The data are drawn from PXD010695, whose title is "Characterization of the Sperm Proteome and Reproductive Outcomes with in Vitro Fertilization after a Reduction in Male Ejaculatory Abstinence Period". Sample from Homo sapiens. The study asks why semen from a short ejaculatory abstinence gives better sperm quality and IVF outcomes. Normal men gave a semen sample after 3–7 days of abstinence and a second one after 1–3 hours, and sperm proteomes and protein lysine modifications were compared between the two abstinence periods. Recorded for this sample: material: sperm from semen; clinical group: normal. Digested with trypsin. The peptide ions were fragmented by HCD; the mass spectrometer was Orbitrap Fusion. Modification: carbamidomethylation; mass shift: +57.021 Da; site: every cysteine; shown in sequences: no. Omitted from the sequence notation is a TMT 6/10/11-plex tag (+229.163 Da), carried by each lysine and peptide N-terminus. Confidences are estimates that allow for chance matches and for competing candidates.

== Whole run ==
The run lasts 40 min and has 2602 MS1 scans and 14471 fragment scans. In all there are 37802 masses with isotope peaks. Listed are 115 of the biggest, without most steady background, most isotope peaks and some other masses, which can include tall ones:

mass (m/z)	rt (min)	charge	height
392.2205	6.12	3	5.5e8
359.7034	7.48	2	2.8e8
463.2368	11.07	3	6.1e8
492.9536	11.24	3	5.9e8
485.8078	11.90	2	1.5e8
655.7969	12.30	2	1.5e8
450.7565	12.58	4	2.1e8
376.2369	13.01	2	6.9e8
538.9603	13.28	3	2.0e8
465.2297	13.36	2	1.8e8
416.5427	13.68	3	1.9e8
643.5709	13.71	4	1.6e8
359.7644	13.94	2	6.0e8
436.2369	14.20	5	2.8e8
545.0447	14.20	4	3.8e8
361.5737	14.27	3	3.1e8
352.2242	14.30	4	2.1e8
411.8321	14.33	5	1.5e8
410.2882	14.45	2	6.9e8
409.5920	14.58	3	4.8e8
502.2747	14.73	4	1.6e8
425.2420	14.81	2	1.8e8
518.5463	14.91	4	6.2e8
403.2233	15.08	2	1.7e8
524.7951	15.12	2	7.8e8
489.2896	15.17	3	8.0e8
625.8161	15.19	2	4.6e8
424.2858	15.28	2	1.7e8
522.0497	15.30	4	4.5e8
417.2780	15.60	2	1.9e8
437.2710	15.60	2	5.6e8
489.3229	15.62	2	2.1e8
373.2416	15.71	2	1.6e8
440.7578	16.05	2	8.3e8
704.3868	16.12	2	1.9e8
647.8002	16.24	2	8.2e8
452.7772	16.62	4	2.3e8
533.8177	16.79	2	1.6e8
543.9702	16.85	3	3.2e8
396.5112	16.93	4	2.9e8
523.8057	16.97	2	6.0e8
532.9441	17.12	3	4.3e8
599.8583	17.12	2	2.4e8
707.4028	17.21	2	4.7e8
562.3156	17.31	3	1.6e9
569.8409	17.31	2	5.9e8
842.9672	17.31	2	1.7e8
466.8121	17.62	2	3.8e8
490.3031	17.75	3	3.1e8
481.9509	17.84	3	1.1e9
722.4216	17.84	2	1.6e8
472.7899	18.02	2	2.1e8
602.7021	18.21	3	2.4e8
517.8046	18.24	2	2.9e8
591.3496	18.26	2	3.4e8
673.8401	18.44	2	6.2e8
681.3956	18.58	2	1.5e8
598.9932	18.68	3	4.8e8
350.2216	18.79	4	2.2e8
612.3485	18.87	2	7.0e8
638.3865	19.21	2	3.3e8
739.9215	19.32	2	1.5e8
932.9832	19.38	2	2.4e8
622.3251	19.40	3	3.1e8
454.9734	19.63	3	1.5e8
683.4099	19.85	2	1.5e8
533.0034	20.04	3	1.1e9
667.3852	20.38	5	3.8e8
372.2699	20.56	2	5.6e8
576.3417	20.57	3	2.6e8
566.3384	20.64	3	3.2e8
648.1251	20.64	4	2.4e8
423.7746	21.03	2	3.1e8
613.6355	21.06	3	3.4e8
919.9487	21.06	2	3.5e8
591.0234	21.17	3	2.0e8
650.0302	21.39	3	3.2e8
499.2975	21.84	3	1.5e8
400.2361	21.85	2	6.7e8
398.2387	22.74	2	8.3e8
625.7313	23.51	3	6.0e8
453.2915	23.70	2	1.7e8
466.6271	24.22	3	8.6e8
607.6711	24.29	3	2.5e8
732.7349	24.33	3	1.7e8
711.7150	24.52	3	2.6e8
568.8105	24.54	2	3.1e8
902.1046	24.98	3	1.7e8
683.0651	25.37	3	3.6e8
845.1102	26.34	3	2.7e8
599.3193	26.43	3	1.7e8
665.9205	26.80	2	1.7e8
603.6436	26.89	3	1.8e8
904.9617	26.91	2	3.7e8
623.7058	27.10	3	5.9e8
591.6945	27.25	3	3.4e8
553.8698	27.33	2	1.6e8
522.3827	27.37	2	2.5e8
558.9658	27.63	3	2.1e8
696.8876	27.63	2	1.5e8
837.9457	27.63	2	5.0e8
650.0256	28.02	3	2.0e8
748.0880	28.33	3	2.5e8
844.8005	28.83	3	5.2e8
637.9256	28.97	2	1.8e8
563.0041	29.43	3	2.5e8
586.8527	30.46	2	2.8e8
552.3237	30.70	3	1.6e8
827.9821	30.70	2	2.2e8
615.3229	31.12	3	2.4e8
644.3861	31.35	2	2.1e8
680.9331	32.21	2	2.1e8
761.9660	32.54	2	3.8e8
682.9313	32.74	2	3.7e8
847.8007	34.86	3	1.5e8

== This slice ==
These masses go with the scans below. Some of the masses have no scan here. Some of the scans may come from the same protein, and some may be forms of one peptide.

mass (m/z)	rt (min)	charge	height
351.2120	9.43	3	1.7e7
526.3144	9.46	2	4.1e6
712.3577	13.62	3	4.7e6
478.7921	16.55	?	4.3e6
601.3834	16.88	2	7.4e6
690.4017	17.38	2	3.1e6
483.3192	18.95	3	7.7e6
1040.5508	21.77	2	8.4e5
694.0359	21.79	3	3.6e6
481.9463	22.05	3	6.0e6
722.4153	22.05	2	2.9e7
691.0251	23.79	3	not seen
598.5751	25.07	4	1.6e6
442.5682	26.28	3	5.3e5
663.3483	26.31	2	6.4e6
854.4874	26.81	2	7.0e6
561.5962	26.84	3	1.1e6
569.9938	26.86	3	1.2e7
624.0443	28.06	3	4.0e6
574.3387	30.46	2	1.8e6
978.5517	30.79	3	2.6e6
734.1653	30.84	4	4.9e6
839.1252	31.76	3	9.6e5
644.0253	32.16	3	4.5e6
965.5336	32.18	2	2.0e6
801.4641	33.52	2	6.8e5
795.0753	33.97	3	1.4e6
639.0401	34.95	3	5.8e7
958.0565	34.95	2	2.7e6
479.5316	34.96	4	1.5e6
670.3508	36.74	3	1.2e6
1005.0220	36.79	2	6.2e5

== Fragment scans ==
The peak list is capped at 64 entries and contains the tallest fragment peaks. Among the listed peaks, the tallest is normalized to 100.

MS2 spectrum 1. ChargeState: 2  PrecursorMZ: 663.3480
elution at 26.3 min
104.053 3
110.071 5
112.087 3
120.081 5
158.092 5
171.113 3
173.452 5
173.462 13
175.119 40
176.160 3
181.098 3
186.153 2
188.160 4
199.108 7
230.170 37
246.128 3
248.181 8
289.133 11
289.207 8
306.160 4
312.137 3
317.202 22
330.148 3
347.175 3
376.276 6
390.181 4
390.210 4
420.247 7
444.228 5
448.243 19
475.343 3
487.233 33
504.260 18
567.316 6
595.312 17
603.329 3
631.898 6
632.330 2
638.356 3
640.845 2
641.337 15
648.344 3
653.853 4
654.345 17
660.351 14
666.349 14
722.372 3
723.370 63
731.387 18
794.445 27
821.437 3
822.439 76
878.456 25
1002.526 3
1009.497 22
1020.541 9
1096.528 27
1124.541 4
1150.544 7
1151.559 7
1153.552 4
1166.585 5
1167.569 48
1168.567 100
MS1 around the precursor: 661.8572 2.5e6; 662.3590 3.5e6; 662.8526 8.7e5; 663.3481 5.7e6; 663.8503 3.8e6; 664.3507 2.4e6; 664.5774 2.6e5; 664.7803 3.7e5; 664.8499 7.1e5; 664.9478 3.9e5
Annotation: immonium M 104.05 | immonium R-NH3 112.09 | immonium F 120.08 | y1-NH3 158.09 | internal PT-CO 171.11 | y1 175.12 | internal PT-H2O 181.10 | internal PT 199.11 | tag ion 230.17 | y2-NH3 289.13 | a1 289.21 | y2 306.16 | internal PTM-H2O 312.14 | b1 317.20 | internal PTM 330.15 | y3-NH3 390.18 | a2 420.25 | b2 448.24 | y4-NH3 487.23 | y4 504.26 | a3 567.32 | b3 595.31 | y5 603.33 | a4 638.36 | b4-H2O 648.34 | precursor-H2O^2 654.35 | y6 660.35 | b4 666.35 | b5 723.37 | y7 731.39 | a6 794.45 | b6 822.44 | y8 878.46 | b8-H2O 1002.53 | y9 1009.50 | b8 1020.54
Sequences that fit:
1. SMFAGVPTMR (near certain, 99%)

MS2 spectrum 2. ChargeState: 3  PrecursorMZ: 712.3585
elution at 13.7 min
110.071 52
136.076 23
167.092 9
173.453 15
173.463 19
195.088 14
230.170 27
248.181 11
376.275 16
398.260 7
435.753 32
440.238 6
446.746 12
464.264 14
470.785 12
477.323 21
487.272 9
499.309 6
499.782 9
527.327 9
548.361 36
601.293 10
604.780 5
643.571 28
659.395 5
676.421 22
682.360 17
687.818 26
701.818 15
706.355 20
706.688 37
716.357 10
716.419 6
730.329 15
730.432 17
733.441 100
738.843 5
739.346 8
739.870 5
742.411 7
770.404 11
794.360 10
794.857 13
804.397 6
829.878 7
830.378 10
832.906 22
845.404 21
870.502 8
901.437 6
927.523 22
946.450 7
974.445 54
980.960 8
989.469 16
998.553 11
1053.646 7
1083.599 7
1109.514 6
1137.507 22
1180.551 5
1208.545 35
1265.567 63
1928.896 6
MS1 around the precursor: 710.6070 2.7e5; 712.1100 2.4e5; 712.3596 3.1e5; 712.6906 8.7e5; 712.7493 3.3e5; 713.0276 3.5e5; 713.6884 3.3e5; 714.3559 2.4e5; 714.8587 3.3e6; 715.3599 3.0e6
Annotation: immonium H 110.07 | immonium Y 136.08 | internal GH-CO 167.09 | internal GH 195.09 | tag ion 230.17 | y1 376.28 | b2 398.26 | y6^2 435.75 | y7^2 464.26 | y2 477.32 | b3 499.31 | y8^2 499.78 | y3 548.36 | y4-NH3 659.40 | y4 676.42 | b11^2 701.82 | precursor-H2O^3 706.36 | precursor-NH3^3 706.69 | b5 716.36 | y5-NH3 716.42 | b12^2 730.33 | y5 733.44 | b13^2 794.36 | b13^2 iso1 794.86 | b14^2 829.88 | b14^2 iso1 830.38 | b6 845.40 | y6 870.50 | y7 927.52 | a7 946.45 | b7 974.45 | y8 998.55 | a8 1109.51 | b8 1137.51 | a9 1180.55 | b9 1208.55 | b10 1265.57
Sequences that fit:
1. PATGCEEYAGHGQATK (near certain, 99%)

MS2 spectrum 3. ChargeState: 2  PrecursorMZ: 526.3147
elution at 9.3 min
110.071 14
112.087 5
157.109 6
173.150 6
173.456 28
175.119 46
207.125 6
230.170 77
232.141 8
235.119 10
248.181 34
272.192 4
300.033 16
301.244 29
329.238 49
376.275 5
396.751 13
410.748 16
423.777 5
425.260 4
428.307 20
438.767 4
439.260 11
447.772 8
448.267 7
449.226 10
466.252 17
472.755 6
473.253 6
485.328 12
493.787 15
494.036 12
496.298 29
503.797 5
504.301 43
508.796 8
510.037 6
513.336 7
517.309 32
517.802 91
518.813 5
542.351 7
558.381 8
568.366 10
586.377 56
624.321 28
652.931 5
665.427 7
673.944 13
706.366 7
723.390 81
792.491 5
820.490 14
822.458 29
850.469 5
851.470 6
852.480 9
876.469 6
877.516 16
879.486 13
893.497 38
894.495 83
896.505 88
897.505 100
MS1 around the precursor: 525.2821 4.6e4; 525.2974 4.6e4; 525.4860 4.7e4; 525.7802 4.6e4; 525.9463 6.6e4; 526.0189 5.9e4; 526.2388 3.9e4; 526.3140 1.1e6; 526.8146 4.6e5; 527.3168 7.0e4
Annotation: immonium H 110.07 | immonium R-NH3 112.09 | y1-H2O 157.11 | y1 175.12 | internal PH-CO 207.13 | tag ion 230.17 | y2 232.14 | internal PH 235.12 | a1 301.24 | b1 329.24 | b6^2 410.75 | b2 428.31 | b7^2 439.26 | y4-NH3 449.23 | y4 466.25 | b3 485.33 | precursor-H2O^2 517.31 | precursor-NH3^2 517.80 | a4 558.38 | b4-H2O 568.37 | b4 586.38 | y6 624.32 | y7-NH3 706.37 | y7 723.39 | a6 792.49 | b6 820.49 | b7 877.52
Sequences that fit:
1. VVGTPHGR (near certain, 99%)

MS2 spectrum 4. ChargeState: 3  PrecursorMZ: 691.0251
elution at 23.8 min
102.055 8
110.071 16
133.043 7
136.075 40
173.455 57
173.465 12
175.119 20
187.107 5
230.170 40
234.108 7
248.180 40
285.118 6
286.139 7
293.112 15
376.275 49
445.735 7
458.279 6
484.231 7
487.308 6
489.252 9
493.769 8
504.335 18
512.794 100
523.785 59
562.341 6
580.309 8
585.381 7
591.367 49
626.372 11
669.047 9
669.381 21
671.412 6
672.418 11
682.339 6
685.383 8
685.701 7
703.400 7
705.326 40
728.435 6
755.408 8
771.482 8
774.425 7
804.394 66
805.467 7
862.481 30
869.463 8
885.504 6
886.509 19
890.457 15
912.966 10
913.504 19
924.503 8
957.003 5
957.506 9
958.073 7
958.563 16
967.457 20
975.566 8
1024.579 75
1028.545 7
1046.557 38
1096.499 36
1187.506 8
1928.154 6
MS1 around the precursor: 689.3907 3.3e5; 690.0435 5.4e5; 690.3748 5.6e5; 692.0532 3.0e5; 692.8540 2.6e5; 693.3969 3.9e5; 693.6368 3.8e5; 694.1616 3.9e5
Annotation: immonium E 102.06 | immonium Y 136.08 | tag ion 230.17 | internal LGD 286.14 | y1 376.28 | y2-NH3 487.31 | b3 489.25 | y2 504.34 | y3 591.37 | y4-H2O 672.42 | b5 705.33 | b6 804.39 | y5 805.47 | y6 862.48 | b7 967.46 | y7 975.57 | b8 1096.50
Sequences that fit:
1. SGDSEVYQ(deam)LGDVSQK (near certain, 99%)

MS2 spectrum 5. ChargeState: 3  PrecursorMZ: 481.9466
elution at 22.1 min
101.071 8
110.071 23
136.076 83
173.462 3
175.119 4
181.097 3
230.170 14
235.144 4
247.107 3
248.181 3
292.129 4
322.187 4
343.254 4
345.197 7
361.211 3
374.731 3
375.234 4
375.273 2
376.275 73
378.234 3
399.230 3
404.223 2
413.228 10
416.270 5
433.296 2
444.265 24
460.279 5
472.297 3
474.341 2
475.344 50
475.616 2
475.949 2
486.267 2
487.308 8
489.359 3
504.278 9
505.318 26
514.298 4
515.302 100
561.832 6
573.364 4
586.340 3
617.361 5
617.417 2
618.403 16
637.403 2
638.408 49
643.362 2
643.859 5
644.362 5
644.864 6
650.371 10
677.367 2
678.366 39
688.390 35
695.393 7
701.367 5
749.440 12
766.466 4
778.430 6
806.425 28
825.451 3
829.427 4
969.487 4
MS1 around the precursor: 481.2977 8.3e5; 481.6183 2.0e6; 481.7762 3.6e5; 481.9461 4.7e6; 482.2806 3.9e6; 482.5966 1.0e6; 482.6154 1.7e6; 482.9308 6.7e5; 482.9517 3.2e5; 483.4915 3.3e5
Annotation: immonium Q 101.07 | immonium Y 136.08 | tag ion 230.17 | internal YQ 292.13 | b1 345.20 | y1 376.28 | a2 416.27 | b2 444.27 | y2 475.34 | a3 487.31 | b3 515.30 | y3 638.41 | a4 650.37 | b4 678.37 | y4-NH3 749.44 | y4 766.47 | a5 778.43 | b5 806.43 | b6 969.49
Sequences that fit:
1. DVAYQYVK (near certain, 99%)

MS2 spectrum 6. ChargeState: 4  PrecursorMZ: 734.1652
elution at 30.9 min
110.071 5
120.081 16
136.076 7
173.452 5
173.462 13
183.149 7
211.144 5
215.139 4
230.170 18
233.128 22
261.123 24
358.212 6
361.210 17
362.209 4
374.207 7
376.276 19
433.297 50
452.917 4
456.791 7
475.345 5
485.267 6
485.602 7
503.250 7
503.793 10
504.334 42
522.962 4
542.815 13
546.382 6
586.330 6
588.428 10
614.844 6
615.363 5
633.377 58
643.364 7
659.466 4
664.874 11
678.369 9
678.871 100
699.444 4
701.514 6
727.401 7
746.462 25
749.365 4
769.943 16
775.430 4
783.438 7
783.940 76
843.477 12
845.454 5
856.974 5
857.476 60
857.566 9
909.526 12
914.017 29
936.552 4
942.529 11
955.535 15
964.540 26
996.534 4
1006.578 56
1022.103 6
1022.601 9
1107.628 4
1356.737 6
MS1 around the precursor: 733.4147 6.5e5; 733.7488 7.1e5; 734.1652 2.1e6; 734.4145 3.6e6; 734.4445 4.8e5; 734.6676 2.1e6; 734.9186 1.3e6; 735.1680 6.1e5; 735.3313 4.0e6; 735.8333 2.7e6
Annotation: immonium F 120.08 | immonium Y 136.08 | internal PL-CO 183.15 | internal PL 211.14 | internal LT 215.14 | tag ion 230.17 | internal PY-CO 233.13 | internal PY 261.12 | internal PLF 358.21 | b1 361.21 | internal FLT 362.21 | internal PYI 374.21 | y1 376.28 | y2 433.30 | b4^2 456.79 | internal PYIE 503.25 | y7^2 503.79 | y3 504.33 | b6^2 542.82 | b7^2 586.33 | b8^2 614.84 | y4-H2O 615.36 | y4 633.38 | b9^2 678.87 | b10^2 727.40 | y5 746.46 | b11-NH3^2 775.43 | b11^2 783.94 | b12^2 857.48 | y6 909.53 | b13^2 914.02 | b14-H2O^2 955.54 | b14^2 964.54 | y7 1006.58 | y8 1107.63 | b9 1356.74
Sequences that fit:
1. MPPKGDSGQPLFLTPYIEAGK (near certain, 99%)

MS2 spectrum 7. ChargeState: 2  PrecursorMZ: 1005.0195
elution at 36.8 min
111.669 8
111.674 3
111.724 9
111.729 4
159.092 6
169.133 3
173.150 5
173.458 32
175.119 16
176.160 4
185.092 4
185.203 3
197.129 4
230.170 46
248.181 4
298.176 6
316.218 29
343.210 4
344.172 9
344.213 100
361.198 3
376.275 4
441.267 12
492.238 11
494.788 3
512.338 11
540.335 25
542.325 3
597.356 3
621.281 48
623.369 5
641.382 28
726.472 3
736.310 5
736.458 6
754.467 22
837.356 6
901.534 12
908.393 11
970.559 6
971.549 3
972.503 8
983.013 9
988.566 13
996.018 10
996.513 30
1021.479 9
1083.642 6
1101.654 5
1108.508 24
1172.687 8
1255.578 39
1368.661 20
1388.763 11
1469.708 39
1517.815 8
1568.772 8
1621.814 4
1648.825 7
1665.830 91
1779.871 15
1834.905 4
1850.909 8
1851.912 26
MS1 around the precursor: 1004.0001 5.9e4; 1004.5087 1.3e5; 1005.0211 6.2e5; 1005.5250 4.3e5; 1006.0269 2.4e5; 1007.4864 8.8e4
Annotation: immonium W 159.09 | internal PV-CO 169.13 | y1 175.12 | internal PV 197.13 | tag ion 230.17 | internal PVT 298.18 | a1 316.22 | y2-NH3 344.17 | b1 344.21 | y2 361.20 | b2 441.27 | y3 492.24 | a3 512.34 | b3 540.34 | y4 621.28 | b4-H2O 623.37 | b4 641.38 | a5 726.47 | y5 736.31 | b5-H2O 736.46 | b5 754.47 | y6 837.36 | b6 901.53 | y7 908.39 | b7-H2O 970.56 | b7-NH3 971.55 | b7 988.57 | precursor-H2O^2 996.02 | precursor-NH3^2 996.51 | y8 1021.48 | b8-H2O 1083.64 | b8 1101.65 | y9 1108.51 | b9 1172.69 | y10 1255.58 | y11 1368.66 | b11 1388.76 | y12 1469.71 | b12 1517.82 | y13 1568.77 | y14 1665.83
Sequences that fit:
1. NPVTIFSLATN(deam)EMWR (near certain, 99%)

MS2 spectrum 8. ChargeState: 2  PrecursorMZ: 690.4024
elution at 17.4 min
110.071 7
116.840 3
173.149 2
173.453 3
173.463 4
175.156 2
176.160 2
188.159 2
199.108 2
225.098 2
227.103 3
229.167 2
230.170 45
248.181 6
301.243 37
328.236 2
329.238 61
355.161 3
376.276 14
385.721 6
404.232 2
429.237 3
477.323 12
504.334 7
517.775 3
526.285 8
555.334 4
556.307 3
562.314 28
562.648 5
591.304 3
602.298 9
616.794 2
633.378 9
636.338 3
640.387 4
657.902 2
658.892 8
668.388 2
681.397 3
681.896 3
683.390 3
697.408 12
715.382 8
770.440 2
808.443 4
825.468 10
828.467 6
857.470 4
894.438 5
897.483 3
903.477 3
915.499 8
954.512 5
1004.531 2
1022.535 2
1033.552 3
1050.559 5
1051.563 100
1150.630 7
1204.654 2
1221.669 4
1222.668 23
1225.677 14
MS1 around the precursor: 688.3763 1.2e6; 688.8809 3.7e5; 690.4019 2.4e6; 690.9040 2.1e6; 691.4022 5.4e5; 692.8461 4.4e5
Annotation: internal PE-CO 199.11 | internal PE 227.10 | tag ion 230.17 | a1 301.24 | b1 329.24 | internal PEQ 355.16 | y1 376.28 | y5-H2O^2 404.23 | y2 477.32 | y7-NH3^2 517.78 | y7^2 526.29 | b3 555.33 | y3 640.39 | precursor-H2O^2 681.40 | precursor-H2O^2 iso1 681.90 | b4 683.39 | y4 697.41 | y5-NH3 808.44 | y5 825.47 | b6 903.48 | y6 954.51 | b7 1004.53 | y7-H2O 1033.55 | y7 1051.56
Sequences that fit:
1. VPEQGYTK (near certain, 99%)

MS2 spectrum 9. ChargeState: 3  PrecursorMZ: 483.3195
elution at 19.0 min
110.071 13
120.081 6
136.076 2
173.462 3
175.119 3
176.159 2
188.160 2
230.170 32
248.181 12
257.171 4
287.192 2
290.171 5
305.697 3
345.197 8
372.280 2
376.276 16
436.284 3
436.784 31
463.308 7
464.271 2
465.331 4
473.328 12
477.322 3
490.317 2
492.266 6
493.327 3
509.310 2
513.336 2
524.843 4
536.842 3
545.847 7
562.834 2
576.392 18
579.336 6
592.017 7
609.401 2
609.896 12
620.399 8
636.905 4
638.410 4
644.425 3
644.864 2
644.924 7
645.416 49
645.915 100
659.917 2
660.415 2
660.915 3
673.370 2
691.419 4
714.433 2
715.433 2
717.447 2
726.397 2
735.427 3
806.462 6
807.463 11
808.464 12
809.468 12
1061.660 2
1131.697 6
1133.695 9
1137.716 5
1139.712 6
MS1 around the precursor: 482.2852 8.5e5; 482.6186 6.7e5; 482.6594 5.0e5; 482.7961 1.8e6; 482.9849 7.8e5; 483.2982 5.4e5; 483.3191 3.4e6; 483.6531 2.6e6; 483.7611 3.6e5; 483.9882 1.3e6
Annotation: tag ion 230.17 | b1 287.19 | a2 372.28 | y1 376.28 | b4^2 436.78 | y2 463.31 | b5^2 493.33 | y5^2 524.84 | b6^2 536.84 | y3 576.39 | y4 691.42
Sequences that fit:
1. GIKDLSK (very likely, 95%)

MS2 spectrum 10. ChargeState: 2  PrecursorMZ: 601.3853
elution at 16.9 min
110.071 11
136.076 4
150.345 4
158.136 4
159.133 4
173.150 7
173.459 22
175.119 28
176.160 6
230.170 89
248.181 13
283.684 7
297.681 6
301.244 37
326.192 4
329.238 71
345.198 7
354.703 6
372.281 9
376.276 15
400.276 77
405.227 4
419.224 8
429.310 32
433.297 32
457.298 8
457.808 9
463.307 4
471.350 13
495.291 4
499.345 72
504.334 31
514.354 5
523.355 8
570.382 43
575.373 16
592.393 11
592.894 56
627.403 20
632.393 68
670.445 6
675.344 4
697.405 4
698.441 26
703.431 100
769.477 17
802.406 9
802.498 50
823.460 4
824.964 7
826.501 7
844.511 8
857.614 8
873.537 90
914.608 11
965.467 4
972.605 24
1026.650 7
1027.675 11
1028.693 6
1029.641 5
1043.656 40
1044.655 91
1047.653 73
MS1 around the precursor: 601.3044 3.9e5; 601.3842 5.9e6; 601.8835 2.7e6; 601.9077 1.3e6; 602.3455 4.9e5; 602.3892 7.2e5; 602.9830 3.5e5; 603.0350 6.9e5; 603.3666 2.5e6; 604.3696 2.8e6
Annotation: tag ion 230.17 | a1 301.24 | b1 329.24 | a2 372.28 | y1 376.28 | b2 400.28 | y2 433.30 | a3 471.35 | b3 499.35 | y3 504.33 | b4 570.38 | y4 575.37 | b5 627.40 | y5 632.39 | a6 670.45 | b6 698.44 | y6 703.43 | b7 769.48 | y7 802.50 | b8 826.50 | y8 873.54
Sequences that fit:
1. VAVAGAAGK (near certain, 99%)

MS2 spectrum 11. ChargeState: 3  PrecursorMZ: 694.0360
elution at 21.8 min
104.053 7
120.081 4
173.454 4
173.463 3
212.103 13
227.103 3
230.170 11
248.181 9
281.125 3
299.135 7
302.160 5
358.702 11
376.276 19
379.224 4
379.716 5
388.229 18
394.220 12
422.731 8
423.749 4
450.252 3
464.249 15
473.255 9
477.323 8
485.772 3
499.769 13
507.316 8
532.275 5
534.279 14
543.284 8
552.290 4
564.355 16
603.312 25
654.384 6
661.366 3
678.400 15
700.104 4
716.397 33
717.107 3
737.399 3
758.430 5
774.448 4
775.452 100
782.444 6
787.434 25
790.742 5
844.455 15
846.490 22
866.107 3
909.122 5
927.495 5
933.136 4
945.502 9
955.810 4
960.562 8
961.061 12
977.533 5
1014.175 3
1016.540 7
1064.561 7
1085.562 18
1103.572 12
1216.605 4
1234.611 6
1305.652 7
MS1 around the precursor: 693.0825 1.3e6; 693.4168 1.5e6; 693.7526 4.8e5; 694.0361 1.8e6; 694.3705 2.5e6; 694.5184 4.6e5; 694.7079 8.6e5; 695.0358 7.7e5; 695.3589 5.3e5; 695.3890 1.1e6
Annotation: immonium M 104.05 | internal PN 212.10 | tag ion 230.17 | internal PNS-H2O 281.13 | internal PNS 299.14 | y1 376.28 | y5-H2O^2 379.22 | y5-NH3^2 379.72 | y5^2 388.23 | y6^2 423.75 | y2 477.32 | b3 532.28 | y3 564.36 | b4 603.31 | y4-NH3 661.37 | y4 678.40 | b5 716.40 | y5-NH3 758.43 | y5 775.45 | b6 787.43 | b7 844.46 | y6 846.49 | b8-H2O 927.50 | b8 945.50 | y7 977.53 | b9 1016.54 | y8 1064.56 | b10-H2O 1085.56 | b10 1103.57 | b11-H2O 1216.61 | b11 1234.61 | b12 1305.65
Sequences that fit:
1. GNMALAGTASMAPNSTK (near certain, 99%)

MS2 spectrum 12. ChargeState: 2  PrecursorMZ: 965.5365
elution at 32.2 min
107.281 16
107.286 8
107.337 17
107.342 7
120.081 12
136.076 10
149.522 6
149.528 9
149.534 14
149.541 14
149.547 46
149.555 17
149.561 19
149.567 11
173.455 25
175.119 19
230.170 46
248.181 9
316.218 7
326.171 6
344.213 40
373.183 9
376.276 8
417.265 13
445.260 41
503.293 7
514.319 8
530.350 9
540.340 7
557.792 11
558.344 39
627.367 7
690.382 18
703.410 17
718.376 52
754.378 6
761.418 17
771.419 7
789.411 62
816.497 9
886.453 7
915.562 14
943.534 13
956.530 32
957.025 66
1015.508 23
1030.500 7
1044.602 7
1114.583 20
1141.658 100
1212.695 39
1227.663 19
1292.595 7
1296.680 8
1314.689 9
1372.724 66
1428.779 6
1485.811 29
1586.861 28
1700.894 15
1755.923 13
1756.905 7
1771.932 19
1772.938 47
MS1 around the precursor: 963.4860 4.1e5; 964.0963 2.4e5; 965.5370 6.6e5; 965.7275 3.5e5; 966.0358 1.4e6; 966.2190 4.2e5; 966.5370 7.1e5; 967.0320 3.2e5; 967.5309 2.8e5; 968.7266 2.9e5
Annotation: y1 175.12 | tag ion 230.17 | a1 316.22 | internal PEV 326.17 | b1 344.21 | y3-NH3 373.18 | a2 417.27 | b2 445.26 | y4 503.29 | a3 530.35 | b3 558.34 | a4 690.38 | y6 703.41 | b4 718.38 | a5 761.42 | b5 789.41 | y7 816.50 | y8 915.56 | precursor-H2O^2 956.53 | precursor-NH3^2 957.03 | b7 1015.51 | y9 1044.60 | b8 1114.58 | y10 1141.66 | y11 1212.70 | b9 1227.66 | b10-H2O 1296.68 | b10 1314.69 | y12 1372.72 | y13 1485.81 | y14 1586.86
Sequences that fit:
1. NTLCAPEVISLINTR (near certain, 99%)

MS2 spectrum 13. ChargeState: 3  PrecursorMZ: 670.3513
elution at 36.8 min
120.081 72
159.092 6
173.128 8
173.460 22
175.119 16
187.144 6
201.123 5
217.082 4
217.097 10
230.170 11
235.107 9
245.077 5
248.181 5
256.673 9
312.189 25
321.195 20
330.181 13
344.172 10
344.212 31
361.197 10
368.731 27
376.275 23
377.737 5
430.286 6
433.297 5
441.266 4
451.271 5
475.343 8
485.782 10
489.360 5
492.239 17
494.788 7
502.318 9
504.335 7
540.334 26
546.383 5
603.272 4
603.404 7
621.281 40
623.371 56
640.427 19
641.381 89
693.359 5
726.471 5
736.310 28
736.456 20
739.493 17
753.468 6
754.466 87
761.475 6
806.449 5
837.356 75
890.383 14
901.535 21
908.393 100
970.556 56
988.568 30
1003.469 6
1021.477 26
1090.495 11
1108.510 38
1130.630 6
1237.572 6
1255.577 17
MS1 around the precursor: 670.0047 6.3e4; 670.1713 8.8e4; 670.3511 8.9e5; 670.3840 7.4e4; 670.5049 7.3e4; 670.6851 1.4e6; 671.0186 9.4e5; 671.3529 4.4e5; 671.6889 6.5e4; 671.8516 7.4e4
The same neutral mass as scan 7, at another charge and at about the same time. Recurring here: scan 7's y3, y4, y5, y6, y7, y8, y9 and y10.
Annotation: immonium F 120.08 | immonium W 159.09 | internal VT-CO 173.13 | y1 175.12 | internal VT 201.12 | internal TN(deam) 217.08 | internal FS-H2O 217.10 | tag ion 230.17 | internal FS 235.11 | internal N(deam)E 245.08 | y2-NH3 344.17 | b1 344.21 | y2 361.20 | b2 441.27 | y3 492.24 | b3 540.33 | y4-H2O 603.27 | y4 621.28 | b4-H2O 623.37 | b4 641.38 | a5 726.47 | y5 736.31 | b5-H2O 736.46 | b5 754.47 | y6 837.36 | y7-H2O 890.38 | b6 901.54 | y7 908.39 | b7-H2O 970.56 | b7 988.57 | y8-H2O 1003.47 | y8 1021.48 | y9-H2O 1090.50 | y9 1108.51 | y10-H2O 1237.57 | y10 1255.58
Sequences that fit:
1. NPVTIFSLATN(deam)EMWR (near certain, 99%)

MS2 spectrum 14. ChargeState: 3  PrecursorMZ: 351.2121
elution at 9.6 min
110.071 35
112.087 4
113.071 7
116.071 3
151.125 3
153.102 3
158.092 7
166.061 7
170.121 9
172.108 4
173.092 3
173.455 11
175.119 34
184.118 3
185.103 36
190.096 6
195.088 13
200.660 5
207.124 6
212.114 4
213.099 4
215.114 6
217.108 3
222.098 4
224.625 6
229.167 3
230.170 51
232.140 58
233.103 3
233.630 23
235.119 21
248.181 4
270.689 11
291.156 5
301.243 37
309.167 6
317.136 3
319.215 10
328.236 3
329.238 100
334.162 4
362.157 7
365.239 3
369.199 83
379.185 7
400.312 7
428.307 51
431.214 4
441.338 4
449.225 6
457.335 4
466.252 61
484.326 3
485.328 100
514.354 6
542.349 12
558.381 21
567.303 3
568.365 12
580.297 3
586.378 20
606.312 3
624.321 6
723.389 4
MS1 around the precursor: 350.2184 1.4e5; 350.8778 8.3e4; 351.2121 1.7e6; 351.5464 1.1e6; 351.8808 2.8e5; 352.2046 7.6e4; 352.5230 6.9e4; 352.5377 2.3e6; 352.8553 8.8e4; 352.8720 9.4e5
The same neutral mass as scan 3, at another charge and at about the same time. Shared peaks include scan 3's b2, b3, b4, y1, y2, y4, y6 and y7.
Annotation: immonium H 110.07 | immonium R-NH3 112.09 | y1-NH3 158.09 | y1 175.12 | y3^2 185.10 | internal HG 195.09 | internal PH-CO 207.12 | y2-NH3 215.11 | tag ion 230.17 | y2 232.14 | y4^2 233.63 | internal PH 235.12 | a1 301.24 | b1 329.24 | y3 369.20 | a2 400.31 | b2 428.31 | y4-NH3 449.23 | a3 457.34 | y4 466.25 | b3 485.33 | a4 558.38 | y5 567.30 | b4-H2O 568.37 | b4 586.38 | y6-H2O 606.31 | y6 624.32 | y7 723.39
Sequences that fit:
1. VVGTPHGR (near certain, 99%)

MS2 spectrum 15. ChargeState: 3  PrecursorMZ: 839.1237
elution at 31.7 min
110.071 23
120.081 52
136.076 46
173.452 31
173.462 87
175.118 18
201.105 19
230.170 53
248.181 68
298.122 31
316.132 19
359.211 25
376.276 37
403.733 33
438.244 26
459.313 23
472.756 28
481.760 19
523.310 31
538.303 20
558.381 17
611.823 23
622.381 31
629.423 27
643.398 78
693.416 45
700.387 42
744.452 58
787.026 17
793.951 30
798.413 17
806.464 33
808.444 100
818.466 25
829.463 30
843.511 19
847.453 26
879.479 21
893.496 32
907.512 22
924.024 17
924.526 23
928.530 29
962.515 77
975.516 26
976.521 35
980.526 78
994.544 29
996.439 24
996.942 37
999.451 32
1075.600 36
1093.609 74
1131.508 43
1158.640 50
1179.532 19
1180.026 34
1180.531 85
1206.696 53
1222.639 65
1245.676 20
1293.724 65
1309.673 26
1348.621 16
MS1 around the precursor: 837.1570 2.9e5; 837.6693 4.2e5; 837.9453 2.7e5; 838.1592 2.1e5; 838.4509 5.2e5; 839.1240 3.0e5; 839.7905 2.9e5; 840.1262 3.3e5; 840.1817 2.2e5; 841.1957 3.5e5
Annotation: immonium Y 136.08 | tag ion 230.17 | internal SPM-H2O 298.12 | internal SPM 316.13 | y1 376.28 | y2-CH4SO 459.31 | y2 523.31 | y3-CH4SO 558.38 | y9^2 611.82 | y3 622.38 | y4-CH4SO 629.42 | b4 643.40 | y4 693.42 | b5 806.46 | y5 808.44 | y6-CH4SO 843.51 | b6 893.50 | y6 907.51 | b7-H2O 962.52 | b7 980.53 | y7 994.54 | b8-H2O 1075.60 | b8 1093.61 | y9-CH4SO 1158.64 | b9 1206.70 | y9 1222.64 | y10-CH4SO 1245.68 | b10 1293.72 | y10 1309.67
Sequences that fit:
1. VVSQYSSLLSPMSVN(deam)AVM(ox)K (near certain, 99%)

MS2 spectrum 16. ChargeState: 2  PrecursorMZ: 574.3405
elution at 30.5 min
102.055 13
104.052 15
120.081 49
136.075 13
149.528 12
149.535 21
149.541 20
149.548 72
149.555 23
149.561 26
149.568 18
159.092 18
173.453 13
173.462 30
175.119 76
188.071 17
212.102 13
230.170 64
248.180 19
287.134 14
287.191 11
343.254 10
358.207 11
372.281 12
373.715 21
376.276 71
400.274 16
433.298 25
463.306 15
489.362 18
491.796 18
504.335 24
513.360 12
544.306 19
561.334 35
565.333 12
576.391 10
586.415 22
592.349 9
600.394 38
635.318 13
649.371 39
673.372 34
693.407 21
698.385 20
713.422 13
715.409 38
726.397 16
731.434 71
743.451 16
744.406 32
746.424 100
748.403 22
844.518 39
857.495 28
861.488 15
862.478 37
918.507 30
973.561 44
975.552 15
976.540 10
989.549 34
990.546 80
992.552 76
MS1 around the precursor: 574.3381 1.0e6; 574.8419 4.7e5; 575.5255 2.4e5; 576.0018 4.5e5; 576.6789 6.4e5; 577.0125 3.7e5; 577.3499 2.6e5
Annotation: immonium E 102.06 | immonium M 104.05 | y1 175.12 | tag ion 230.17 | y2-NH3 287.13 | b1 287.19 | a2 372.28 | b2 400.27 | b3 513.36 | precursor-H2O^2 565.33 | b4 600.39 | y5 635.32 | b5-H2O 713.42 | b5 731.43 | y6 748.40 | b6 844.52 | y7 861.49 | b7 973.56
Sequences that fit:
1. GILSMIER (near certain, 99%)

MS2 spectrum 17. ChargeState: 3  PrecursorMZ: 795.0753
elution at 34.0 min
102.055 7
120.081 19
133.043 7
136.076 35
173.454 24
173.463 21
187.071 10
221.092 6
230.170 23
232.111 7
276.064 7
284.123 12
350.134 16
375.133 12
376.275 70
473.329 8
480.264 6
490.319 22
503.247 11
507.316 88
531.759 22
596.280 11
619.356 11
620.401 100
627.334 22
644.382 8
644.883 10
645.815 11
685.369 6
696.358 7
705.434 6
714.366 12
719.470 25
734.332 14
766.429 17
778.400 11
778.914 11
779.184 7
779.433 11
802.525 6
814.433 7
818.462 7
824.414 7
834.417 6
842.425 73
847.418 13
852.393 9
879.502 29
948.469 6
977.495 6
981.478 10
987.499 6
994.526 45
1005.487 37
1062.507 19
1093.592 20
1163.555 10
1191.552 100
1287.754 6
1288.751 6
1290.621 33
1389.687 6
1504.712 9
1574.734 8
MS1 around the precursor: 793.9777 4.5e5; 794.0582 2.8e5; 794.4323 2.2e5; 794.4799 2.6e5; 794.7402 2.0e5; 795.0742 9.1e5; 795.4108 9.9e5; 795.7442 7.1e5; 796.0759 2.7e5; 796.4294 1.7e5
Annotation: immonium E 102.06 | immonium F 120.08 | immonium C(cam) 133.04 | immonium Y 136.08 | internal GE 187.07 | internal YG 221.09 | tag ion 230.17 | internal DC 276.06 | internal YGE 350.13 | internal VDC 375.13 | y1 376.28 | b2 480.26 | y2 507.32 | y3 620.40 | b3 627.33 | b4-H2O 696.36 | b4 714.37 | y4 719.47 | a5 814.43 | b5-H2O 824.41 | b5 842.43 | y5 879.50 | y6-NH3 977.50 | y6 994.53 | b6 1005.49 | b7 1062.51 | y7 1093.59 | a8 1163.56 | b8 1191.55 | b9 1290.62 | b10 1389.69 | b11 1504.71
Sequences that fit:
1. SYFSQYGEVVDCVIMK (near certain, 99%)

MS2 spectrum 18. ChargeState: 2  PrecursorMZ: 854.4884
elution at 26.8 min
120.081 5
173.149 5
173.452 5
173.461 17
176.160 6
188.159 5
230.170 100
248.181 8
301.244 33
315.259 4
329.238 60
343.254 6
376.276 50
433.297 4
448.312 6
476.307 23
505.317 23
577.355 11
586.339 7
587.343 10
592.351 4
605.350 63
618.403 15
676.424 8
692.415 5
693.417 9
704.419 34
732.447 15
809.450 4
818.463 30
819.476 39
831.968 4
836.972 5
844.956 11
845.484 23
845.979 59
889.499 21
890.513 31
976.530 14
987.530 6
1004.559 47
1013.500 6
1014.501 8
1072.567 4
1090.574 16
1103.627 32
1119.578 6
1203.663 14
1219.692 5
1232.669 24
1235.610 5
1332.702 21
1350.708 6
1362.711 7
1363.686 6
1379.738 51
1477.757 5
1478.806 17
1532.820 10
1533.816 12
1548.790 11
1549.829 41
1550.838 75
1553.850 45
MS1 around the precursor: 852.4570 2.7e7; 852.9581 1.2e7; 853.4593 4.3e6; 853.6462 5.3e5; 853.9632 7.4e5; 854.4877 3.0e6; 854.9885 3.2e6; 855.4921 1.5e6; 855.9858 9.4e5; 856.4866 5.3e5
Annotation: immonium F 120.08 | tag ion 230.17 | a1 301.24 | b1 329.24 | y1 376.28 | a2 448.31 | b2 476.31 | y2 505.32 | a3 577.36 | b3-H2O 587.34 | b3 605.35 | y3 618.40 | a4 676.42 | b4 704.42 | y4 732.45 | b5 818.46 | y5 819.48 | precursor-H2O^2 845.48 | precursor-NH3^2 845.98 | b6 889.50 | y6 890.51 | b7 976.53 | y7-NH3 987.53 | y7 1004.56 | b8-H2O 1072.57 | b8 1090.57 | y8 1103.63 | b9 1203.66 | y9 1232.67 | b10 1332.70 | y10-NH3 1362.71 | y10 1379.74
Sequences that fit:
1. VFEVNASNLEK (near certain, 99%)

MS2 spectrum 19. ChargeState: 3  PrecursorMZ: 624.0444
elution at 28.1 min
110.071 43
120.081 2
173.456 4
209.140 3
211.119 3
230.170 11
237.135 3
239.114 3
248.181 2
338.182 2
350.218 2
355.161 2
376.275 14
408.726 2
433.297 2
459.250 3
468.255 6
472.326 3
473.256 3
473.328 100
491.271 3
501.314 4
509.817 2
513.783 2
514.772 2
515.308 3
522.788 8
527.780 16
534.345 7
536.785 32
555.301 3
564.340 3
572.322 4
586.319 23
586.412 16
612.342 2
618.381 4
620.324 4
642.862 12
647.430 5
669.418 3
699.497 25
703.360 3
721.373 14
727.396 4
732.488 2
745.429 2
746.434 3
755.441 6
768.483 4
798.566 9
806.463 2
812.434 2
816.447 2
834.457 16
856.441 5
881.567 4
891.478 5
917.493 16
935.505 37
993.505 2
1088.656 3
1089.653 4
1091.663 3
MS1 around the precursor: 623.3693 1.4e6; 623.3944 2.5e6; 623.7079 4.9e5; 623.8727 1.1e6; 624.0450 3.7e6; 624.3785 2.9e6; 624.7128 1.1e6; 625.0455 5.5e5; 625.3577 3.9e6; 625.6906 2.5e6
Annotation: immonium H 110.07 | immonium F 120.08 | internal HV-CO 209.14 | internal TH-CO 211.12 | tag ion 230.17 | internal HV 237.14 | internal TH 239.11 | internal THV 338.18 | internal HVL 350.22 | y1 376.28 | b2 473.26 | y2 473.33 | b7-H2O^2 527.78 | b7^2 536.79 | b8^2 586.32 | y3 586.41 | b3 620.32 | b9^2 642.86 | y4 699.50 | b4-H2O 703.36 | b4 721.37 | y11-NH3^2 755.44 | y5 798.57 | a5 806.46 | b5-H2O 816.45 | b5 834.46 | b6-H2O 917.49 | b6 935.51
Sequences that fit:
1. NEFTITHVLIPK (near certain, 99%)

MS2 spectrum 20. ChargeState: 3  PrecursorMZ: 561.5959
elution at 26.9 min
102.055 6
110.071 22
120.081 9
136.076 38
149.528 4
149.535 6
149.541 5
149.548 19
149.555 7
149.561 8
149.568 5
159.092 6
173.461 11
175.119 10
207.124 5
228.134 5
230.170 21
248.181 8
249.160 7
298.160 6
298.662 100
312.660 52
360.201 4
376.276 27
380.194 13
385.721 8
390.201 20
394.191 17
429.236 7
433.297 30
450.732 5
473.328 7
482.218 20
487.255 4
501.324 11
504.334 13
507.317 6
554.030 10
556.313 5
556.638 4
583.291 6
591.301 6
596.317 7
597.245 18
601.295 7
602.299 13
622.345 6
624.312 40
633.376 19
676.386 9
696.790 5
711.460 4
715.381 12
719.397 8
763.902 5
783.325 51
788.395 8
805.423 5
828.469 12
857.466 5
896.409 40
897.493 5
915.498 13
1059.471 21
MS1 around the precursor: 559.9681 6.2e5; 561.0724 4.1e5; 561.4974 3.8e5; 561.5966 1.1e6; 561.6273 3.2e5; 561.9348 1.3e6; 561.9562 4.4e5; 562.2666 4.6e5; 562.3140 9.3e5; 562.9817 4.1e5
Annotation: immonium H 110.07 | immonium F 120.08 | immonium Y 136.08 | immonium W 159.09 | y1 175.12 | tag ion 230.17 | b3^2 312.66 | b1 390.20 | b4^2 394.19 | b5^2 450.73 | y3 482.22 | b2 487.26 | a3 596.32 | y4 597.25 | b3 624.31 | y5 783.33 | y6 896.41 | y7 1059.47
Sequences that fit:
1. CPHYLWDCFR (near certain, 99%)
Another precursor seems to contribute: EQDLLSHEQK [z=3] - y1 376.28 | y2 504.33 | b3 602.30 | y3 633.38 | b4 715.38 | b5 828.47 | y5 857.47 | b6 915.50

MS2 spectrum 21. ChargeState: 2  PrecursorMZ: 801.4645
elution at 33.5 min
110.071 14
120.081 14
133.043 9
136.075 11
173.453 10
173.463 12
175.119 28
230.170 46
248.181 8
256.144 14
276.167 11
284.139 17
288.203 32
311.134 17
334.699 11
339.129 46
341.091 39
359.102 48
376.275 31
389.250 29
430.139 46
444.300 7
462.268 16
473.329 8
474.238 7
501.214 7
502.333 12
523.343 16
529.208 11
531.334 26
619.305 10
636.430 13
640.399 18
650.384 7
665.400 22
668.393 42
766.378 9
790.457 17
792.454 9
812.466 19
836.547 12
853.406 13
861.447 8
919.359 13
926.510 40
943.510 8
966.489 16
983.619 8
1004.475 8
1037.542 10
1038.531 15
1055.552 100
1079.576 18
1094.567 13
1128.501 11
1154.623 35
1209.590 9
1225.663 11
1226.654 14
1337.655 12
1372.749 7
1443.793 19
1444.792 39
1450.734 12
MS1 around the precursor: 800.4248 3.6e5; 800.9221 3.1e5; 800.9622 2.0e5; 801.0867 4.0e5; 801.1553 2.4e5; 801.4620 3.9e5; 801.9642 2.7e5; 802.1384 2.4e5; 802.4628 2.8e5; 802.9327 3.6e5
Annotation: immonium F 120.08 | immonium C(cam) 133.04 | tag ion 230.17 | y1 376.28 | y2 523.34 | b4 619.31 | y3 636.43 | b5 766.38 | precursor-H2O^2 792.45 | y5 836.55 | b6 853.41 | b7 966.49 | y6 983.62 | b8 1079.58 | b9 1226.65
Sequences that fit:
1. GTCAFSILFK (very likely, 90%)
Another precursor seems to contribute: TLSHPWLQDYQTWLDLR [z=3] - y1 175.12 | y2 288.20 | b2 444.30 | b3 531.33 | b4 668.39 | y8 1094.57 | y9 1209.59 | y10 1337.66 | y11 1450.73

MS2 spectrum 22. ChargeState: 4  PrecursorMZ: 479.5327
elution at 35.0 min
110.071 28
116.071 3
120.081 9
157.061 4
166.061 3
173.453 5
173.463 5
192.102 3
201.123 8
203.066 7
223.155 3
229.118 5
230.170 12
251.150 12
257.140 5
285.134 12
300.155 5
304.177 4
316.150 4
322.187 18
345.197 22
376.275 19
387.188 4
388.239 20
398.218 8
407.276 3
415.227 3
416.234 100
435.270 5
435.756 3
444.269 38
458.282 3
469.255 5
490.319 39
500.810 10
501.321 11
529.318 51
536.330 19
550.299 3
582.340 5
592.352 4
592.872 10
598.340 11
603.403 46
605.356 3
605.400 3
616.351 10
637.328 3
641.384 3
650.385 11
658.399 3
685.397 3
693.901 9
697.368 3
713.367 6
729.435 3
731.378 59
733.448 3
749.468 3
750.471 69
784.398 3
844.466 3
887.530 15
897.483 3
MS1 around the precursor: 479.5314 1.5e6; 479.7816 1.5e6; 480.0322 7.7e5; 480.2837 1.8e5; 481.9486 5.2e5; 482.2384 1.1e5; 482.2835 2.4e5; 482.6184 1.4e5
Annotation: immonium H 110.07 | immonium F 120.08 | internal LS 201.12 | internal SD 203.07 | internal LH-CO 223.16 | internal DL 229.12 | tag ion 230.17 | internal LH 251.15 | internal HF-CO 257.14 | internal HF 285.13 | internal DLA 300.16 | internal LSD 316.15 | internal ALH 322.19 | b1 345.20 | y1 376.28 | internal ALSD 387.19 | a2 388.24 | internal LHF 398.22 | b2 416.23 | internal LALH 435.27 | y5-NH3^2 435.76 | y5^2 444.27 | internal ALHF 469.26 | y2 490.32 | y6^2 500.81 | a3 501.32 | b3 529.32 | y7^2 536.33 | y8^2 592.87 | b4-H2O 598.34 | y3 603.40 | b4 616.35 | y9-H2O^2 641.38 | y9^2 650.39 | y10^2 693.90 | b5-H2O 713.37 | b5 731.38 | y4-NH3 733.45 | y4 750.47 | b6 844.47 | y5 887.53 | b7-H2O 897.48
Sequences that fit:
1. DALSDLALHFLNK (near certain, 99%)

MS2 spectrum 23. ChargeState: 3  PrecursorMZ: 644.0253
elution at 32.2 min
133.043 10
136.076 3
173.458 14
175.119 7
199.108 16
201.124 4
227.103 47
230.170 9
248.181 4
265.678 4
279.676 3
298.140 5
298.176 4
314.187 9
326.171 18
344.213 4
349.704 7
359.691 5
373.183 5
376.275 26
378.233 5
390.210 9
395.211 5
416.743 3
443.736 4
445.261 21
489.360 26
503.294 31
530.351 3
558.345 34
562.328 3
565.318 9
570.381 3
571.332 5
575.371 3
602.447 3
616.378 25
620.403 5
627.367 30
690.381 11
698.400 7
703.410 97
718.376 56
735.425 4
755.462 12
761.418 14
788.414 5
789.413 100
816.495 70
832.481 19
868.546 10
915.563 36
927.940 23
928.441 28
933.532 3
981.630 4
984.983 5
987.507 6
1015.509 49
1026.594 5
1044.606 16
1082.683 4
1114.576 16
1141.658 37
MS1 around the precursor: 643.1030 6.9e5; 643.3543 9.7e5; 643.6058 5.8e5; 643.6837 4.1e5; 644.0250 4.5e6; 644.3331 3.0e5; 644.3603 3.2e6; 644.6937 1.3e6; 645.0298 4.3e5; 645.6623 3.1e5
Same neutral mass as scan 12, at another charge and at about the same time. Shared peaks include scan 12's b8, y1, y4, y6, y7, y8, y9 and y10.
Annotation: immonium C(cam) 133.04 | y1 175.12 | internal PE-CO 199.11 | internal IS 201.12 | internal PE 227.10 | tag ion 230.17 | internal APE 298.14 | internal PEV 326.17 | b1 344.21 | y3-NH3 373.18 | y3 390.21 | b2 445.26 | y4 503.29 | a3 530.35 | b3 558.35 | y10-H2O^2 562.33 | y10^2 571.33 | y5 616.38 | a4 690.38 | y6 703.41 | b4 718.38 | a5 761.42 | b5 789.41 | y7 816.50 | y8 915.56 | a7 987.51 | b7 1015.51 | y9-H2O 1026.59 | y9 1044.61 | b8 1114.58 | y10 1141.66
Sequences that fit:
1. NTLCAPEVISLINTR (near certain, 99%)

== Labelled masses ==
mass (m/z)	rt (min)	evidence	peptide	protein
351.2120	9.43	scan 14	VVGTPHGR	GARIN4
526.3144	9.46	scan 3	VVGTPHGR	GARIN4
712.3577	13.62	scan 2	PATGCEEYAGHGQATK	GARIN4
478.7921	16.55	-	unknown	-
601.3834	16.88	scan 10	VAVAGAAGK	GARIN4
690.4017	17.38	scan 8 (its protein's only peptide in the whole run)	VPEQGYTK	SPRR3 (rests on one peptide)
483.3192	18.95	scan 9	GIKDLSK	LARS1 (or a close relative)
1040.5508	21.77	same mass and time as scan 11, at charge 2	GNMALAGTASMAPNSTK	GARIN4
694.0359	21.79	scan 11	GNMALAGTASMAPNSTK	GARIN4
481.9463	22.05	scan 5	DVAYQYVK	SSBP1
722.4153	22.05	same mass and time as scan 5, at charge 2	DVAYQYVK	SSBP1
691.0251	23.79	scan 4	SGDSEVYQ(deam)LGDVSQK	SSBP1
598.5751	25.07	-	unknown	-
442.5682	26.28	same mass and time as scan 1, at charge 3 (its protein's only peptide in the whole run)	SMFAGVPTMR	SURF4 (rests on one peptide)
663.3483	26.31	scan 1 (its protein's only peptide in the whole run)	SMFAGVPTMR	SURF4 (rests on one peptide)
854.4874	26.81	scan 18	VFEVNASNLEK	LARS1
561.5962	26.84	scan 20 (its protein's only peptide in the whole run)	CPHYLWDCFR	FAM221B (rests on one peptide)
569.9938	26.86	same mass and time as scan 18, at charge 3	VFEVNASNLEK	LARS1
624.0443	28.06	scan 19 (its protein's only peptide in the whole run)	NEFTITHVLIPK	STAMBP (rests on one peptide)
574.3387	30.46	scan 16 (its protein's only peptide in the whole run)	GILSMIER	IQCH (rests on one peptide)
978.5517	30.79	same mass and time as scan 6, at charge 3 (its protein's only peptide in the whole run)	MPPKGDSGQPLFLTPYIEAGK	CPVL (rests on one peptide)
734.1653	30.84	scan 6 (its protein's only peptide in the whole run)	MPPKGDSGQPLFLTPYIEAGK	CPVL (rests on one peptide)
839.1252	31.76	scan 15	VVSQYSSLLSPMSVN(deam)AVM(ox)K	CCT4
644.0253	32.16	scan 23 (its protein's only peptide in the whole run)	NTLCAPEVISLINTR	FAF2 (rests on one peptide)
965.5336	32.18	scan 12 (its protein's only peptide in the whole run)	NTLCAPEVISLINTR	FAF2 (rests on one peptide)
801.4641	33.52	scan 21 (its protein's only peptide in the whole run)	GTCAFSILFK	GAPVD1 (rests on one peptide)
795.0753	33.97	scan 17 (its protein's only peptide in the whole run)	SYFSQYGEVVDCVIMK	DAZAP1 (rests on one peptide)
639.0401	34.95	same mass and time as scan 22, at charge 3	DALSDLALHFLNK	CCT4
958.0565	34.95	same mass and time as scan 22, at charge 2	DALSDLALHFLNK	CCT4
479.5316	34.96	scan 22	DALSDLALHFLNK	CCT4
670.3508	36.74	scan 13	NPVTIFSLATN(deam)EMWR	SSBP1
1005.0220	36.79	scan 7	NPVTIFSLATN(deam)EMWR	SSBP1

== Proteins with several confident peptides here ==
- Scans 2, 3, 10, 11 and 14: 4 peptides of Golgi-associated RAB2 interactor protein 4 (GARIN4, Q8IYT1). These scans cover residues 91-106, 325-350 and 541-548 of its 594 residues.
- Scans 4, 5, 7 and 13: 3 peptides of Single-stranded DNA-binding protein, mitochondrial (SSBP1, Q04837). These scans cover residues 52-81 and 96-103 of its 148 residues.
- Scans 9 and 18: 2 peptides of Leucine--tRNA ligase, cytoplasmic (LARS1, Q9P2J5). These scans cover residues 29-39 and 1106-1112 of its 1176 residues. 1 of the peptides could also come from a close relative.
- Scans 15 and 22: 2 peptides of T-complex protein 1 subunit delta (CCT4, P50991). These scans cover residues 175-193 and 307-319 of its 539 residues.